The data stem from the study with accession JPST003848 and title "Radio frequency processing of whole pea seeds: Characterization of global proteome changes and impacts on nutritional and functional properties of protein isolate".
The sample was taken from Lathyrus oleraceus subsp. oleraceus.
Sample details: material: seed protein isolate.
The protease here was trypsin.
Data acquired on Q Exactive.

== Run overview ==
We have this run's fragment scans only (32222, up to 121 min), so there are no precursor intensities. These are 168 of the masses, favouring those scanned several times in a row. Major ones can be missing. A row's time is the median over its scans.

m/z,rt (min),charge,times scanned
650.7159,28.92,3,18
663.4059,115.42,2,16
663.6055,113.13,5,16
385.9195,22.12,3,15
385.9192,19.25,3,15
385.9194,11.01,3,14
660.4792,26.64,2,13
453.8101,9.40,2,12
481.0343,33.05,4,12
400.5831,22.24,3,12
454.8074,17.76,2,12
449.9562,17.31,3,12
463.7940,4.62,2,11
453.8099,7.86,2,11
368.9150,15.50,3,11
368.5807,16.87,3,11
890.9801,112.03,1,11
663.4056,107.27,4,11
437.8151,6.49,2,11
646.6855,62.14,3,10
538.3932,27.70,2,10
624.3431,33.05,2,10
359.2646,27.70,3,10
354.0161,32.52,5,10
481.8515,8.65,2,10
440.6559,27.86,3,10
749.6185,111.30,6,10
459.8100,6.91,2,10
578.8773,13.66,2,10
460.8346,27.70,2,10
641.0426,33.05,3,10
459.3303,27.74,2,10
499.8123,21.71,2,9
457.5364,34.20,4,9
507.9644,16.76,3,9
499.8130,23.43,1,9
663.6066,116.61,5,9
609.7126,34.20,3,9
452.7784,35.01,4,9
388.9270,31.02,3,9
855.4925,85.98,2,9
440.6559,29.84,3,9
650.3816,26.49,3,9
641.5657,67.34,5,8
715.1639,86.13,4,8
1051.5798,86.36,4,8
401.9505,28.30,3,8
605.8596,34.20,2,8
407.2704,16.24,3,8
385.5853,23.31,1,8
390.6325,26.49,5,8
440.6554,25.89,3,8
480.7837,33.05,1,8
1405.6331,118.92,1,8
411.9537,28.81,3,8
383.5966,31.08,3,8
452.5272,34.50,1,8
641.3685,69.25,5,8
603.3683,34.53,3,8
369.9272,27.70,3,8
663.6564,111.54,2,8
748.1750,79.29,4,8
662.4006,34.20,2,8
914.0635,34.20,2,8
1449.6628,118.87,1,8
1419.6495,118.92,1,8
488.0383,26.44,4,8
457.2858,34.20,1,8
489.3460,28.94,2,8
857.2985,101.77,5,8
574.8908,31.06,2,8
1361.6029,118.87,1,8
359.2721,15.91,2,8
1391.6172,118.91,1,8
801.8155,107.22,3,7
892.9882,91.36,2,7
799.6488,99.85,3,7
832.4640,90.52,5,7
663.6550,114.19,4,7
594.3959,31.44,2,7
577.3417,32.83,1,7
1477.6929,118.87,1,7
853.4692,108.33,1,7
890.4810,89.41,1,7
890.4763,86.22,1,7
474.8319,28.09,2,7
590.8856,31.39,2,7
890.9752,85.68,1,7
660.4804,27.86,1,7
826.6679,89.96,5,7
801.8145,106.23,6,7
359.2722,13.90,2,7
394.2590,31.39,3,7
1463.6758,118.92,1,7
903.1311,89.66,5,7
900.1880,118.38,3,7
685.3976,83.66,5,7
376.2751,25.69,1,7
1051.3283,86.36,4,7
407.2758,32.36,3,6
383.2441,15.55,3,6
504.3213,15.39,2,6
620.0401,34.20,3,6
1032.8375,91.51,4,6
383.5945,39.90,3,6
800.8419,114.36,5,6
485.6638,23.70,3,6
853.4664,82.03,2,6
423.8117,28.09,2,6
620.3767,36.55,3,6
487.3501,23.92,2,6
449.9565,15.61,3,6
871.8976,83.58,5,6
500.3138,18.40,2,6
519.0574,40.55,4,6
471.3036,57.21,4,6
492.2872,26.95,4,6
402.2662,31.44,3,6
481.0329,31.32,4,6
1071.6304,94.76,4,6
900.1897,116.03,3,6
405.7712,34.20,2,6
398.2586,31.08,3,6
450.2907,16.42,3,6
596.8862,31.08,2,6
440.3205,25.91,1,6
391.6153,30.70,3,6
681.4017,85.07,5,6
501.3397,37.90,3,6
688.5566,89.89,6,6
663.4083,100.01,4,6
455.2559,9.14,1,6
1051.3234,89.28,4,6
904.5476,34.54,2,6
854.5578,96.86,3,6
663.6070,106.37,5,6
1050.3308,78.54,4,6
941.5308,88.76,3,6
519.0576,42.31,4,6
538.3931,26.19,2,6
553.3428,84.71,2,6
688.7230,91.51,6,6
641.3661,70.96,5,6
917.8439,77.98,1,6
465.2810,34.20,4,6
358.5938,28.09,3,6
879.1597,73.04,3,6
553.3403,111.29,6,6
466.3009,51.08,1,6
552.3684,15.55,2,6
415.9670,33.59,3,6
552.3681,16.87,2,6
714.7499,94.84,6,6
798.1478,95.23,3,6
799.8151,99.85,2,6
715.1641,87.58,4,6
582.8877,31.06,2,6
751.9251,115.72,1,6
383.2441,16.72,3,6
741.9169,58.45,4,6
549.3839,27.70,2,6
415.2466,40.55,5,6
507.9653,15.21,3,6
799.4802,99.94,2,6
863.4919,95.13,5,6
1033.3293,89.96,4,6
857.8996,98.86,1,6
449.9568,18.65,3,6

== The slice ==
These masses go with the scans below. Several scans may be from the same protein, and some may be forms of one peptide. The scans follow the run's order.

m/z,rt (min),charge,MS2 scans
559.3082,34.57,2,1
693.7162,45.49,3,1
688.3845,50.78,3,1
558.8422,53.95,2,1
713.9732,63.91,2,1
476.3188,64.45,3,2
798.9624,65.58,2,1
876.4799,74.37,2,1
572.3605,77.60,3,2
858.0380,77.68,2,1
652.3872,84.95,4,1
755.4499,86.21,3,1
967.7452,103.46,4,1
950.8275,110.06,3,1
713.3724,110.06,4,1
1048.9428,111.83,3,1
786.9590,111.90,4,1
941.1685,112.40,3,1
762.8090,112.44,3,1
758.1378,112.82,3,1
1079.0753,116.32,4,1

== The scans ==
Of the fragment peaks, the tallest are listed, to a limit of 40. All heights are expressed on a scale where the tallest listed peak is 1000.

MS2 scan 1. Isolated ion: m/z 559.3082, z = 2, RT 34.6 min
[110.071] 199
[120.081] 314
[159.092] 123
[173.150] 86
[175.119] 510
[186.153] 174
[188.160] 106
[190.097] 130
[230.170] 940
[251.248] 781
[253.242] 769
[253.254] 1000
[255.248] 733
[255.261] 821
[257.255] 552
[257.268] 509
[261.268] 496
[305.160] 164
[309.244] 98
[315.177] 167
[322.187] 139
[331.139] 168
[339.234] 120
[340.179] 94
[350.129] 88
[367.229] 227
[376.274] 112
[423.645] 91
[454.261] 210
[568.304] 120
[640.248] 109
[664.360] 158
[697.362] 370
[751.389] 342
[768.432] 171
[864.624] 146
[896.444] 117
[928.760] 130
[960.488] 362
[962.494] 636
Fragment matches: 110.07 imm. H, 120.08 imm. F, 159.09 imm. W, 175.12 y1, 230.17 intact tag, 305.16 y2-NH3, 322.19 y2, 331.14 SWG internal, 339.23 a1, 340.18 b4-H2O(2+), 367.23 b1, 454.26 b2, 664.36 y5, 697.36 b4, 751.39 y6
Plausible peptides:
  [+229.1629]-HSWGVFR [very high]

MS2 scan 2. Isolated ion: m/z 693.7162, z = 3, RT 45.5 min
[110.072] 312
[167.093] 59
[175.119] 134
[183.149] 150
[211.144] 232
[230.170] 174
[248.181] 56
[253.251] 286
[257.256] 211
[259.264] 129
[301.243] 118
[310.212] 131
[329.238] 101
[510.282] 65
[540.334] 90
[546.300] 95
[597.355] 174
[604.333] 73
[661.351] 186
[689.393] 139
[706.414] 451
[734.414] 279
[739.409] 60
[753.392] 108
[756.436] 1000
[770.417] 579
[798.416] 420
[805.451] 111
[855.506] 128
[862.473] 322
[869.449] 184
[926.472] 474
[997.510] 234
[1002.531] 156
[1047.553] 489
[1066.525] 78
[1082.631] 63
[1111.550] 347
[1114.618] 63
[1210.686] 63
Fragment matches: 110.07 imm. H, 175.12 y1, 183.15 PL-CO internal, 211.14 PL internal, 230.17 intact tag, 301.24 a1, 310.21 LVP internal, 329.24 b1, 540.33 b3-CH4SO, 546.30 y5, 597.36 b4-CH4SO, 604.33 b3, 661.35 b4, 734.41 b5-CH4SO, 739.41 y7-NH3, 756.44 y7, 770.42 a5, 798.42 b5, 805.45 b6-CH4SO, 855.51 y8, 862.47 b7-CH4SO, 869.45 b6, 926.47 b7, 997.51 b8, 1047.55 b9-CH4SO, 1082.63 y10, 1111.55 b9, 1210.69 y12
Plausible peptides:
  [+229.1629]-VM[+15.9949]QGHAGANLVPLVASNR [very high]

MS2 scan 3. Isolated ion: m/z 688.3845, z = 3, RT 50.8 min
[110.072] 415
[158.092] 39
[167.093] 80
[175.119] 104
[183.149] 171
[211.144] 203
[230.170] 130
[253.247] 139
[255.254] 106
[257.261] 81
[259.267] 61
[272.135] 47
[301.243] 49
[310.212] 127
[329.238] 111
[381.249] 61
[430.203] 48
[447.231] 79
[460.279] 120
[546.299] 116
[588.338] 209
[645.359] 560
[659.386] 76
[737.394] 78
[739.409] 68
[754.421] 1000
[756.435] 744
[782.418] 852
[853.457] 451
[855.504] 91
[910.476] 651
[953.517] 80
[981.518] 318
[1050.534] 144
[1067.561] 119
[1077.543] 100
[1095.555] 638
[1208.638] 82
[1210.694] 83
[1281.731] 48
Compared with scan 2, the neutral mass is about 16.00 Da lighter. Recurring here: that scan's b1, y1, y5, y7, y8 and y12. Shifted by that mass: scan 2's b3 to 588.34, b4 to 645.36, b5 to 782.42, b6 to 853.46, b7 to 910.48.
Fragment matches: 110.07 imm. H, 158.09 y1-NH3, 175.12 y1, 183.15 PL-CO internal, 211.14 PL internal, 230.17 intact tag, 272.14 y2-NH3, 301.24 a1, 310.21 LVP internal, 329.24 b1, 381.25 PLVA internal, 430.20 y4-NH3, 447.23 y4, 460.28 b2, 546.30 y5, 588.34 b3, 645.36 b4, 659.39 y6, 739.41 y7-NH3, 754.42 a5, 756.44 y7, 782.42 b5, 853.46 b6, 855.50 y8, 910.48 b7, 953.52 a8, 981.52 b8, 1067.56 a9, 1077.54 b9-H2O, 1095.56 b9, 1208.64 b10, 1210.69 y12, 1281.73 y13
Plausible peptides:
  [+229.1629]-VMQGHAGANLVPLVASNR [very high]

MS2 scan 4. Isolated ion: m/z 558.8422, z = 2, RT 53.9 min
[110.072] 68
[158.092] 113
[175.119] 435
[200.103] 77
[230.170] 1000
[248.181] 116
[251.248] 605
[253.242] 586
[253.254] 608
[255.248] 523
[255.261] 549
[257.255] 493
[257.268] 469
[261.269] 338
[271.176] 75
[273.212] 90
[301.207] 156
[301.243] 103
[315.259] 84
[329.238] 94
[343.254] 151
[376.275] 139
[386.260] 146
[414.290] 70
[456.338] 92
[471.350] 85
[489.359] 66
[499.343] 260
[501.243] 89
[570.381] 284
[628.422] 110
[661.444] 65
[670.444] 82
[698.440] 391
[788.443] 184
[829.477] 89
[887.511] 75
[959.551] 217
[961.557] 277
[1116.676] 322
Fragment matches: 158.09 y1-NH3, 175.12 y1, 230.17 intact tag, 271.18 y2-NH3, 301.24 a1, 329.24 b1, 386.26 b2, 471.35 a3, 499.34 b3, 570.38 b4, 670.44 a5, 698.44 b5, 788.44 y7, 829.48 b6, 1116.68 precursor
Plausible peptides:
  [+229.1629]-VGLAQMLR [very high]

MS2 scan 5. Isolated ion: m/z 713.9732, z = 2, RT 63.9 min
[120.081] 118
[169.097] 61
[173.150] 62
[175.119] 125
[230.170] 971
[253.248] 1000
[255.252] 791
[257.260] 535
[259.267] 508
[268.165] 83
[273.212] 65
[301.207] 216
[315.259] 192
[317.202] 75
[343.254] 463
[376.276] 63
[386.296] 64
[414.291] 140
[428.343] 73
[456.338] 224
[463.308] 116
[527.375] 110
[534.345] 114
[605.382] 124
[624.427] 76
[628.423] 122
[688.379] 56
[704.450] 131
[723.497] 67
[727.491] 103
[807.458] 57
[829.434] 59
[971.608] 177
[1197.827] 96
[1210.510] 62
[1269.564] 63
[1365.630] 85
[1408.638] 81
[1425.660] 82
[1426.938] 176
Fragment matches: 230.17 intact tag, 268.17 PAV internal, 315.26 a1, 343.25 b1, 376.28 y1, 428.34 a2, 456.34 b2, 463.31 y2, 534.35 y3, 605.38 y4, 624.43 b4, 704.45 y5, 723.50 b5, 971.61 y8, 1426.94 precursor
Plausible peptides:
  [+229.1629]-LLPAVVAASK[+229.1629] [very high]

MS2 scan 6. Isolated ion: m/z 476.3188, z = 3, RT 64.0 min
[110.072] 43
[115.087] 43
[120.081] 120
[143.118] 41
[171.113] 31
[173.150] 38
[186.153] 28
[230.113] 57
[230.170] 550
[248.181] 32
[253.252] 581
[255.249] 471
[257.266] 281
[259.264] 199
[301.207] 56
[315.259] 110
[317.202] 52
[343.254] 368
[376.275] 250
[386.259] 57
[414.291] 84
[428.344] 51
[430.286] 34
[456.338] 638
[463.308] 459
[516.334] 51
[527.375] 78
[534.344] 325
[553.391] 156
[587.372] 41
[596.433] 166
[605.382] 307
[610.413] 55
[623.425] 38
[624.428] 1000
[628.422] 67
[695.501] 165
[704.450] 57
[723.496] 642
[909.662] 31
The same neutral mass as scan 5, in a different charge state and at about the same time. The peaks in common include that scan's b2, b4, b5, y1, y2, y3, y4 and y5.
Fragment matches: 143.12 AV-CO internal, 171.11 AV internal, 230.11 AAS internal, 230.17 intact tag, 315.26 a1, 343.25 b1, 376.28 y1, 428.34 a2, 456.34 b2, 463.31 y2, 516.33 y3-H2O, 534.34 y3, 553.39 b3, 587.37 y4-H2O, 596.43 a4, 605.38 y4, 624.43 b4, 695.50 a5, 704.45 y5, 723.50 b5
Plausible peptides:
  [+229.1629]-LLPAVVAASK[+229.1629] [very high]

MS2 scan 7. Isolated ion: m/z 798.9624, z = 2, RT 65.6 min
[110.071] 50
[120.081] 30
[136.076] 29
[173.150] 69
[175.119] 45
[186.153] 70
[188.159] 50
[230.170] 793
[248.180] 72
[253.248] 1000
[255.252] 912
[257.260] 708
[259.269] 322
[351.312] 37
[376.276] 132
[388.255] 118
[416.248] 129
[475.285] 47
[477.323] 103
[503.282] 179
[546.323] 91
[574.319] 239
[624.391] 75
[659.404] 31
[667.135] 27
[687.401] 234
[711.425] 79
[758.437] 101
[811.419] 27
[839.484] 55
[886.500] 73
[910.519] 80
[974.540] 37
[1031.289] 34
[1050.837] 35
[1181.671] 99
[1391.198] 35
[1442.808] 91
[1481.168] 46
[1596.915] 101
Fragment matches: no assignments
Plausible peptides: unknown

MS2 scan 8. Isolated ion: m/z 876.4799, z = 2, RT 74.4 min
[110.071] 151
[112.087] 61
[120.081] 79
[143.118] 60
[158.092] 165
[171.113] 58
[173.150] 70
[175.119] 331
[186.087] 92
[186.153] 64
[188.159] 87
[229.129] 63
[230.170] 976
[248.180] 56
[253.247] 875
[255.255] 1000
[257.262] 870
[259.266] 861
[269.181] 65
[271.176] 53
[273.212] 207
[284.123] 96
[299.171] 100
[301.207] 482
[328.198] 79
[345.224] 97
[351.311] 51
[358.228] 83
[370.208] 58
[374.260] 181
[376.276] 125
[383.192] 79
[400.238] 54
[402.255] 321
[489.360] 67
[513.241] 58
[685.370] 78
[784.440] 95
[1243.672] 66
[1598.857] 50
Fragment matches: no assignments
Plausible peptides: not identified

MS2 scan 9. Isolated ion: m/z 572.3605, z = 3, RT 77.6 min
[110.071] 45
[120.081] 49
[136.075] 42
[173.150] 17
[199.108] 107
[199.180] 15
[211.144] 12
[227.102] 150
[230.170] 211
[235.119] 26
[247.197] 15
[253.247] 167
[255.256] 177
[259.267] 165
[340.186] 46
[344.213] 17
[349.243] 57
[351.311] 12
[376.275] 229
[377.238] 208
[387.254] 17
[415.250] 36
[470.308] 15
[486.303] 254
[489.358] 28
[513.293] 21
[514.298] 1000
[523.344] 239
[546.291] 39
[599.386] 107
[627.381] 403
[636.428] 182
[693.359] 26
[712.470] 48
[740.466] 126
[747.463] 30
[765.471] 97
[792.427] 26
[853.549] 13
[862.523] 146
Fragment matches: 110.07 imm. H, 120.08 imm. F, 199.11 PE-CO internal, 211.14 LP internal, 227.10 PE internal, 230.17 intact tag, 340.19 LPE internal, 349.24 a1, 376.28 y1, 377.24 b1, 486.30 a2, 514.30 b2, 523.34 y2, 599.39 a3, 627.38 b3, 636.43 y3, 712.47 a4, 740.47 b4, 747.46 y4-H2O, 765.47 y4, 853.55 b5, 862.52 y5
Plausible peptides:
  [+229.1629]-FHIILPELFK[+229.1629] [very high]

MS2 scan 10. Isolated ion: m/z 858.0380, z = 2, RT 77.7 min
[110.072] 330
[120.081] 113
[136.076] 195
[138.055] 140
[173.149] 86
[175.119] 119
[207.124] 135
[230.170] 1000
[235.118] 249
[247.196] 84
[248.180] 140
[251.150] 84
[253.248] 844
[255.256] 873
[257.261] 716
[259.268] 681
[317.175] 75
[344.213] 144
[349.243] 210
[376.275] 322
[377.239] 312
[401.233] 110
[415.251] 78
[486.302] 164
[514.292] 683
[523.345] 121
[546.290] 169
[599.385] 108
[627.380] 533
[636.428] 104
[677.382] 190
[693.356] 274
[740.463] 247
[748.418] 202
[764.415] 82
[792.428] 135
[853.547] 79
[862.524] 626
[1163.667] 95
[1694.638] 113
Same neutral mass as scan 9, in a different charge state and at about the same time. Recurring here: scan 9's b2, b3, b4, b5, y1, y2, y3 and y5.
Fragment matches: 110.07 imm. H, 120.08 imm. F, 230.17 intact tag, 349.24 a1, 376.28 y1, 377.24 b1, 486.30 a2, 514.29 b2, 523.35 y2, 599.39 a3, 627.38 b3, 636.43 y3, 740.46 b4, 853.55 b5, 862.52 y5
Plausible peptides:
  [+229.1629]-FHIILPELFK[+229.1629] [very high]

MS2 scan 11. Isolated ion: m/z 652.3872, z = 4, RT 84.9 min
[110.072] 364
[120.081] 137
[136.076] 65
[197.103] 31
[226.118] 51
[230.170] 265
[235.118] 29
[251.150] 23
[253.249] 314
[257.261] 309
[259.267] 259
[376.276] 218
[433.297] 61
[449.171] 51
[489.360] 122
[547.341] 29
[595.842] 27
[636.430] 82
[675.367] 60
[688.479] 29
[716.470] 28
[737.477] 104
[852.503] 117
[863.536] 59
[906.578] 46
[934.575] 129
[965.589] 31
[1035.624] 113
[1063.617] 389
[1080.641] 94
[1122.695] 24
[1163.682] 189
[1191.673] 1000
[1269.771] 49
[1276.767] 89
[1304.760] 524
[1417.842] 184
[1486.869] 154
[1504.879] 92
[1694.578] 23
Fragment matches: 110.07 imm. H, 120.08 imm. F, 230.17 intact tag, 251.15 HL internal, 376.28 y1, 489.36 y2, 636.43 y3, 688.48 a2, 716.47 b2, 737.48 y4, 852.50 y5, 863.54 b3, 906.58 a4, 934.58 b4, 965.59 y6, 1035.62 a5, 1063.62 b5, 1163.68 a6, 1191.67 b6, 1276.77 a7, 1304.76 b7, 1417.84 b8, 1486.87 b9-H2O, 1504.88 b9
Plausible peptides:
  [+229.1629]-K[+229.1629]EFAEQLLSHLDTFLK[+229.1629] [very high]

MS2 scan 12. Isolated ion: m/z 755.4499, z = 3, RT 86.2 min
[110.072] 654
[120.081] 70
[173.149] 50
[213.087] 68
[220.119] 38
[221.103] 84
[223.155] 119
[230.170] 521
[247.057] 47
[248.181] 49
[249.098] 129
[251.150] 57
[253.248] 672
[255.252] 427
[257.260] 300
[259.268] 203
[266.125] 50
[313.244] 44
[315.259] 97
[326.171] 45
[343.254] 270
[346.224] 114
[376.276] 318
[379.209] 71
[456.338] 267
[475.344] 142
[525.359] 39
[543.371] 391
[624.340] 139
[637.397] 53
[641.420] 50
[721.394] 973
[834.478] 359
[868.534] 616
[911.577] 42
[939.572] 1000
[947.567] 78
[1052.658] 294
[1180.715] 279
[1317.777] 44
Fragment matches: 110.07 imm. H, 213.09 PD internal, 223.16 HI-CO internal, 230.17 intact tag, 247.06 PC[+45.9877] internal, 251.15 HI internal, 266.13 QH internal, 315.26 a1, 326.17 PDL internal, 343.25 b1, 376.28 y1, 379.21 IQH internal, 456.34 b2, 475.34 y2, 525.36 b3-H2O, 543.37 b3, 624.34 y3, 721.39 y4, 834.48 y5, 868.53 b6, 911.58 a7, 939.57 b7, 947.57 y6, 1052.66 b8, 1180.72 b9, 1317.78 b10
Plausible peptides:
  [+229.1629]-ILSPDLAIQHILPC[+45.9877]VK[+229.1629] [high]

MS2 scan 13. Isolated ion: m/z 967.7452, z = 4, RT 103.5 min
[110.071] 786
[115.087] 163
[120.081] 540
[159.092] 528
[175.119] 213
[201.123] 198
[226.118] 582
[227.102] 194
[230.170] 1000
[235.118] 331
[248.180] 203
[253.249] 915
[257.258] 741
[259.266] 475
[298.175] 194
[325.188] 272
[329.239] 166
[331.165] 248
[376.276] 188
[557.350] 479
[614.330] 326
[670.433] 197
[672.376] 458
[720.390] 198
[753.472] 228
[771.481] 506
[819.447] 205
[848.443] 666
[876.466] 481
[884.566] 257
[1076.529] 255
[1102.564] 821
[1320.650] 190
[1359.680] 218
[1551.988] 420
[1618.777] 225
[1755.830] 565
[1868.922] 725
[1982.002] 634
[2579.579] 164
Fragment matches: 110.07 imm. H, 120.08 imm. F, 159.09 imm. W, 175.12 y1, 226.12 PQ internal, 227.10 PE internal, 230.17 intact tag, 235.12 PH internal, 325.19 PQV internal, 614.33 y4, 672.38 b4, 819.45 b5, 848.44 y6, 876.47 b6, 1076.53 y8, 1102.56 b8, 1320.65 y10, 1359.68 b10, 1618.78 b12, 1755.83 b13, 1868.92 b14, 1982.00 b15
Plausible peptides:
  [+229.1629]-LAEEFGPEWAMQHIIPQVLEMINNPHYLYR [high]

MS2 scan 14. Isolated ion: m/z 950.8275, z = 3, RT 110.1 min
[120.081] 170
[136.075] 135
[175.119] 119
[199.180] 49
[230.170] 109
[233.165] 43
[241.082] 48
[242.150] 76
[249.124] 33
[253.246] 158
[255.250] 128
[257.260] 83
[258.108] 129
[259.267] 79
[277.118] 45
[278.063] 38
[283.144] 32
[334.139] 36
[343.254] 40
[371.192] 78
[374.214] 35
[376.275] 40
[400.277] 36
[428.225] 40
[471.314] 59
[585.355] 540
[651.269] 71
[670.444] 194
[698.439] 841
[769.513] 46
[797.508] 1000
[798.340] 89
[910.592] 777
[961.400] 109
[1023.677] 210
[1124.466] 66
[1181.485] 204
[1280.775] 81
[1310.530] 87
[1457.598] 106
Fragment matches: 120.08 imm. F, 136.08 imm. Y, 175.12 y1, 230.17 intact tag, 242.15 IQ internal, 249.12 FE-CO internal, 258.11 QE internal, 277.12 FE internal, 278.06 C[+45.9877]Q internal, 334.14 FEG internal, 343.25 b1, 371.19 IQE internal, 374.21 y3, 400.28 b2, 471.31 b3, 585.36 b4, 651.27 y5, 670.44 a5, 698.44 b5, 769.51 a6, 797.51 b6, 798.34 y6, 910.59 b7, 961.40 y7, 1023.68 b8, 1124.47 y8, 1181.49 y9, 1280.78 b10, 1310.53 y10, 1457.60 y11
Plausible peptides:
  [+229.1629]-LGANIVLIQELFEGYYFC[+45.9877]QAQR [high]

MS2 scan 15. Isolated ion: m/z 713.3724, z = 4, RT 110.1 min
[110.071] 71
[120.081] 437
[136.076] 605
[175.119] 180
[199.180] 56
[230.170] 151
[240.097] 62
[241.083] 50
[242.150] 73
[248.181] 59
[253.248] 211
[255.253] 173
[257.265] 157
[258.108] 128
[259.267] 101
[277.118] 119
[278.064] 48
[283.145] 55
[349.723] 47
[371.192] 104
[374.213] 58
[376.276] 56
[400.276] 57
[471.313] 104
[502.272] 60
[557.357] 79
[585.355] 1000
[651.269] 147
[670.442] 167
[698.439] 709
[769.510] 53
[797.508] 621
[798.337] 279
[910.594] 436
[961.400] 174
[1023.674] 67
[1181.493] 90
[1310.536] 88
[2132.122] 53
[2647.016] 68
Same neutral mass as scan 14, in a different charge state and at about the same time. Recurring here: that scan's b8, y1, y3, y5, y6, y7, y9 and y10.
Fragment matches: 120.08 imm. F, 136.08 imm. Y, 175.12 y1, 230.17 intact tag, 240.10 QE-H2O internal, 242.15 IQ internal, 258.11 QE internal, 277.12 FE internal, 278.06 C[+45.9877]Q internal, 371.19 IQE internal, 374.21 y3, 400.28 b2, 471.31 b3, 502.27 y4, 557.36 a4, 585.36 b4, 651.27 y5, 670.44 a5, 698.44 b5, 769.51 a6, 797.51 b6, 798.34 y6, 910.59 b7, 961.40 y7, 1023.67 b8, 1181.49 y9, 1310.54 y10
Plausible peptides:
  [+229.1629]-LGANIVLIQELFEGYYFC[+45.9877]QAQR [high]

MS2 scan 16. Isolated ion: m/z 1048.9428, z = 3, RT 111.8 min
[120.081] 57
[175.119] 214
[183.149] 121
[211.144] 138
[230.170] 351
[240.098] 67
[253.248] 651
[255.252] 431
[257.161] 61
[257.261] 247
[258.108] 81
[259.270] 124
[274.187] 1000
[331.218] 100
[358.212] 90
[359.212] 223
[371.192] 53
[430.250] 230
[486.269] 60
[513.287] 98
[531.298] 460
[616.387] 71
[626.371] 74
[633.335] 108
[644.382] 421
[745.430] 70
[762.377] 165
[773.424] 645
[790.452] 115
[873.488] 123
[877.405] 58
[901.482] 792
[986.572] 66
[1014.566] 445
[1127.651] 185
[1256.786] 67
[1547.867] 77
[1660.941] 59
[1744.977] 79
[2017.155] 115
Fragment matches: 120.08 imm. F, 175.12 y1, 183.15 LP-CO internal, 211.14 LP internal, 230.17 intact tag, 240.10 EQ-H2O internal, 257.16 y2-NH3, 258.11 EQ internal, 274.19 y2, 331.22 a1, 358.21 PIF internal, 359.21 b1, 371.19 IEQ internal, 430.25 b2, 486.27 y4, 513.29 b3-H2O, 531.30 b3, 616.39 a4, 626.37 b4-H2O, 633.34 y5, 644.38 b4, 745.43 a5, 762.38 y6, 773.42 b5, 873.49 a6, 877.41 y7, 901.48 b6, 986.57 a7, 1014.57 b7, 1127.65 b8, 1547.87 y11, 1660.94 y12
Plausible peptides:
  [+229.1629]-EATIEQLLPIFLSLLK[+229.1629]DEFPDVR [very high]

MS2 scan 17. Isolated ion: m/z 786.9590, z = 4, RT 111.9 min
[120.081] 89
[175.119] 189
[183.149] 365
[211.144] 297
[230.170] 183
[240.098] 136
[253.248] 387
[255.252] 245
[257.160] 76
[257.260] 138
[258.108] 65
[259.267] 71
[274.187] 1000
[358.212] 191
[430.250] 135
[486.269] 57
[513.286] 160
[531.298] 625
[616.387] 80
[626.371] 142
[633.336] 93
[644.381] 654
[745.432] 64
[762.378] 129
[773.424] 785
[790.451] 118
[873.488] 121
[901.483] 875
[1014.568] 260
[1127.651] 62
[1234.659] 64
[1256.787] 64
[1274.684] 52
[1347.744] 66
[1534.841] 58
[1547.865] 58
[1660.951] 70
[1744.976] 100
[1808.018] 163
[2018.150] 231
Same neutral mass as scan 16, at another charge and at about the same time. Recurring here: that scan's b8, y1, y2, y4, y5, y6, y11 and y12.
Fragment matches: 120.08 imm. F, 175.12 y1, 183.15 LP-CO internal, 211.14 LP internal, 230.17 intact tag, 240.10 EQ-H2O internal, 257.16 y2-NH3, 258.11 EQ internal, 274.19 y2, 358.21 PIF internal, 430.25 b2, 486.27 y4, 513.29 b3-H2O, 531.30 b3, 616.39 a4, 626.37 b4-H2O, 633.34 y5, 644.38 b4, 745.43 a5, 762.38 y6, 773.42 b5, 873.49 a6, 901.48 b6, 1014.57 b7, 1127.65 b8, 1234.66 y8, 1347.74 y9, 1547.87 y11, 1660.95 y12, 1808.02 y13, 2018.15 y15
Plausible peptides:
  [+229.1629]-EATIEQLLPIFLSLLK[+229.1629]DEFPDVR [very high]

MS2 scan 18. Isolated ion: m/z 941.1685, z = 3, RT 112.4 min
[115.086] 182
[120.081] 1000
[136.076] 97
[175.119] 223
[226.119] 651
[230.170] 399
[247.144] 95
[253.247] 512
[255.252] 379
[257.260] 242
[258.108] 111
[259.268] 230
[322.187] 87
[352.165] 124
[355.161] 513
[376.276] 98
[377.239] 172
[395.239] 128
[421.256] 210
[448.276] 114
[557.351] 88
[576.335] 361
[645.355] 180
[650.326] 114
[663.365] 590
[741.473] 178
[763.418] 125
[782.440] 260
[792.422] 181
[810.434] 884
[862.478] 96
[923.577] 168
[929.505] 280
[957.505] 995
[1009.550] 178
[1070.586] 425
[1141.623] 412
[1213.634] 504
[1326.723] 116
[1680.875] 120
Fragment matches: 120.08 imm. F, 175.12 y1, 226.12 PQ internal, 230.17 intact tag, 247.14 FV internal, 258.11 QE internal, 322.19 y2, 352.17 GFF internal, 355.16 PQE internal, 377.24 b1, 421.26 y3, 448.28 b2, 576.34 b3, 645.36 b4-H2O, 650.33 y5, 663.37 b4, 763.42 y6, 782.44 a5, 792.42 y13(2+), 810.43 b5, 862.48 y7, 929.51 a6, 957.51 b6, 1009.55 y8, 1070.59 b7, 1141.62 b8, 1213.63 y10, 1326.72 y11, 1680.88 y14
Plausible peptides:
  [+229.1629]-FAQSFFLAPQEIGFFVLNDVFR [very high]

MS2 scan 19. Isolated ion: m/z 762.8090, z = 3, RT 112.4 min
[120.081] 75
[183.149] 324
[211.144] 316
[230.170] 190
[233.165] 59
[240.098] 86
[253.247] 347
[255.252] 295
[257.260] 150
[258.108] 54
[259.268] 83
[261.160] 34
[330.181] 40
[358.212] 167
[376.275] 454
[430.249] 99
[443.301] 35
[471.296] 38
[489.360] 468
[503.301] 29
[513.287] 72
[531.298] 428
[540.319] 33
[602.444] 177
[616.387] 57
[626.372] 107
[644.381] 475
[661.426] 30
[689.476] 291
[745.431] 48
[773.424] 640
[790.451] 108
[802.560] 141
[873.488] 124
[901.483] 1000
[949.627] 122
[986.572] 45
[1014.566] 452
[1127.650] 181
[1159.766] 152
Relative to scan 16, the neutral mass is about 858.40 Da lighter. The peaks in common include that scan's b2, b3, b4, b5, b6, b7 and b8. Moved by the same mass: that scan's y11 to 689.48 (y4 here).
Fragment matches: 120.08 imm. F, 183.15 LP-CO internal, 211.14 LP internal, 230.17 intact tag, 233.17 IF-CO internal, 240.10 EQ-H2O internal, 258.11 EQ internal, 261.16 IF internal, 358.21 PIF internal, 376.28 y1, 430.25 b2, 471.30 LPIF internal, 489.36 y2, 503.30 a3, 513.29 b3-H2O, 531.30 b3, 602.44 y3, 616.39 a4, 626.37 b4-H2O, 644.38 b4, 689.48 y4, 745.43 a5, 773.42 b5, 802.56 y5, 873.49 a6, 901.48 b6, 949.63 y6, 986.57 a7, 1014.57 b7, 1127.65 b8, 1159.77 y8
Plausible peptides:
  [+229.1629]-EATIEQLLPIFLSLLK[+229.1629] [very high]

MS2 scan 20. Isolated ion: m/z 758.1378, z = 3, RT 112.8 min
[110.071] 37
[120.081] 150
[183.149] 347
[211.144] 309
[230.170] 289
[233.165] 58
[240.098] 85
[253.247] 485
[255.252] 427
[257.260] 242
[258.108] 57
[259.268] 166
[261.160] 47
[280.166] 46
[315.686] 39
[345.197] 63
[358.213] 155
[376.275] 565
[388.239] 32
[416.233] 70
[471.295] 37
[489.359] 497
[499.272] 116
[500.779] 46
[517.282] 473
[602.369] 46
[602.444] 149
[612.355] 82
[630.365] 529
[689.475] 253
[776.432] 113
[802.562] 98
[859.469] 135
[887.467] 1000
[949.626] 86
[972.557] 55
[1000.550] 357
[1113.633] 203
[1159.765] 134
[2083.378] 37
Fragment matches: 120.08 imm. F, 183.15 LP-CO internal, 211.14 LP internal, 230.17 intact tag, 233.17 IF-CO internal, 240.10 EQ-H2O internal, 258.11 EQ internal, 261.16 IF internal, 345.20 b1, 358.21 PIF internal, 376.28 y1, 388.24 a2, 416.23 b2, 471.30 LPIF internal, 489.36 y2, 499.27 b3-H2O, 517.28 b3, 602.37 a4, 602.44 y3, 612.36 b4-H2O, 630.37 b4, 689.48 y4, 802.56 y5, 859.47 a6, 887.47 b6, 949.63 y6, 972.56 a7, 1000.55 b7, 1113.63 b8, 1159.77 y8
Plausible peptides:
  [+229.1629]-DATIEQLLPIFLSLLK[+229.1629] [very high]

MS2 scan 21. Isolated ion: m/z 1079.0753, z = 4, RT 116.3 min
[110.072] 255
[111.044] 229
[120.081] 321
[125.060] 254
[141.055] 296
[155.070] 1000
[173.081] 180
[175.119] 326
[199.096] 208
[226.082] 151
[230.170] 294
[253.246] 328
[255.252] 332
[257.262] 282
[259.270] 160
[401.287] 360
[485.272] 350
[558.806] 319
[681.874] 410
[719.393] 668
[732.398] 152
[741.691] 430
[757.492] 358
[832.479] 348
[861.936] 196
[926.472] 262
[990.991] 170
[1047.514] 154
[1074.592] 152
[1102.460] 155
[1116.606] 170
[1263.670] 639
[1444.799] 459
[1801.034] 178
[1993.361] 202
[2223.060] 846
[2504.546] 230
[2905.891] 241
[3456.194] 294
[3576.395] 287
Fragment matches: 110.07 imm. H, 120.08 imm. F, 175.12 y1, 230.17 intact tag, 401.29 y3, 485.27 b6(2+), 558.81 b7(2+), 681.87 b9(2+), 719.39 b4, 732.40 b10(2+), 757.49 y7, 832.48 b5, 861.94 b13(2+), 1047.51 b16(2+), 1116.61 b7, 1263.67 b8, 2223.06 b17
Plausible peptides:
  [+229.1629]-FVQDLHFFVTGSDQENELILSSVLQAFFDSVGILLR [high]

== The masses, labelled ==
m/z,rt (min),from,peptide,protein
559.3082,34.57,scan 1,[+229.1629]-HSWGVFR,N-carbamoylputrescine amidase (A0A9D5BNQ5)
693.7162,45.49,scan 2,[+229.1629]-VM[+15.9949]QGHAGANLVPLVASNR,N-carbamoylputrescine amidase (A0A9D5BNQ5)
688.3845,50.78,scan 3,[+229.1629]-VMQGHAGANLVPLVASNR,N-carbamoylputrescine amidase (A0A9D5BNQ5)
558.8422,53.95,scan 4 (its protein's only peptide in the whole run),[+229.1629]-VGLAQMLR,Pyridoxal 5'-phosphate synthase subunit PDX1.3 (A0A9D5BPZ4) (rests on one peptide)
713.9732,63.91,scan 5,[+229.1629]-LLPAVVAASK[+229.1629],Phosphatase PP2A regulatory subunit A/Splicing factor 3B subunit 1-like HEAT repeat domain-containing protein (A0A9D4WGY5)
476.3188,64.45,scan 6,[+229.1629]-LLPAVVAASK[+229.1629],Phosphatase PP2A regulatory subunit A/Splicing factor 3B subunit 1-like HEAT repeat domain-containing protein (A0A9D4WGY5)
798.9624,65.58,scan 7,unknown,-
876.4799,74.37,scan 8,unknown,-
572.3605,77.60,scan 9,[+229.1629]-FHIILPELFK[+229.1629],GST
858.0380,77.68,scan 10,[+229.1629]-FHIILPELFK[+229.1629],GST
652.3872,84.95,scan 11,[+229.1629]-K[+229.1629]EFAEQLLSHLDTFLK[+229.1629],GST
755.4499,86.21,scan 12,[+229.1629]-ILSPDLAIQHILPC[+45.9877]VK[+229.1629],Phosphatase PP2A regulatory subunit A/Splicing factor 3B subunit 1-like HEAT repeat domain-containing protein (A0A9D4WGY5)
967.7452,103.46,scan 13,[+229.1629]-LAEEFGPEWAMQHIIPQVLEMINNPHYLYR,Phosphatase PP2A regulatory subunit A/Splicing factor 3B subunit 1-like HEAT repeat domain-containing protein (A0A9D4WGY5)
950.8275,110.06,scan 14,[+229.1629]-LGANIVLIQELFEGYYFC[+45.9877]QAQR,N-carbamoylputrescine amidase (A0A9D5BNQ5)
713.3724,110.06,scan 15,[+229.1629]-LGANIVLIQELFEGYYFC[+45.9877]QAQR,N-carbamoylputrescine amidase (A0A9D5BNQ5)
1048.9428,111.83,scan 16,[+229.1629]-EATIEQLLPIFLSLLK[+229.1629]DEFPDVR,Phosphatase PP2A regulatory subunit A/Splicing factor 3B subunit 1-like HEAT repeat domain-containing protein (A0A9D4WGY5)
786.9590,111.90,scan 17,[+229.1629]-EATIEQLLPIFLSLLK[+229.1629]DEFPDVR,Phosphatase PP2A regulatory subunit A/Splicing factor 3B subunit 1-like HEAT repeat domain-containing protein (A0A9D4WGY5)
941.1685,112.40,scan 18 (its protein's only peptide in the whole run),[+229.1629]-FAQSFFLAPQEIGFFVLNDVFR,Uncharacterized protein (A0A9D5B705) (rests on one peptide)
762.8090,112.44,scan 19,[+229.1629]-EATIEQLLPIFLSLLK[+229.1629],Phosphatase PP2A regulatory subunit A/Splicing factor 3B subunit 1-like HEAT repeat domain-containing protein (A0A9D4WGY5)
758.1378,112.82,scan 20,[+229.1629]-DATIEQLLPIFLSLLK[+229.1629],a variant or close relative of Phosphatase PP2A regulatory subunit A/Splicing factor 3B subunit 1-like HEAT repeat domain-containing protein (A0A9D4WGY5)
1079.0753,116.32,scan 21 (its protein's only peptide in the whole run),[+229.1629]-FVQDLHFFVTGSDQENELILSSVLQAFFDSVGILLR,Coatomer subunit zeta (A0A9D5BNV5) (rests on one peptide)

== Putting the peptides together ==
- Scans 1, 2, 3, 14 and 15: 3 peptides of N-carbamoylputrescine amidase (KIW84_014776, A0A9D5BNQ5). These scans cover residues 38-59, 201-218 and 274-280 of its 299 residues.
- Scans 5, 6, 12, 13, 16, 17, 19 and 20: 6 peptides of Phosphatase PP2A regulatory subunit A/Splicing factor 3B subunit 1-like HEAT repeat domain-containing protein (KIW84_066139, A0A9D4WGY5) or of its close relatives.
- Scans 9, 10 and 11: 2 peptides of glutathione transferase (GST, Q76KW1). These scans cover residues 113-128 and 180-189 of its 234 residues.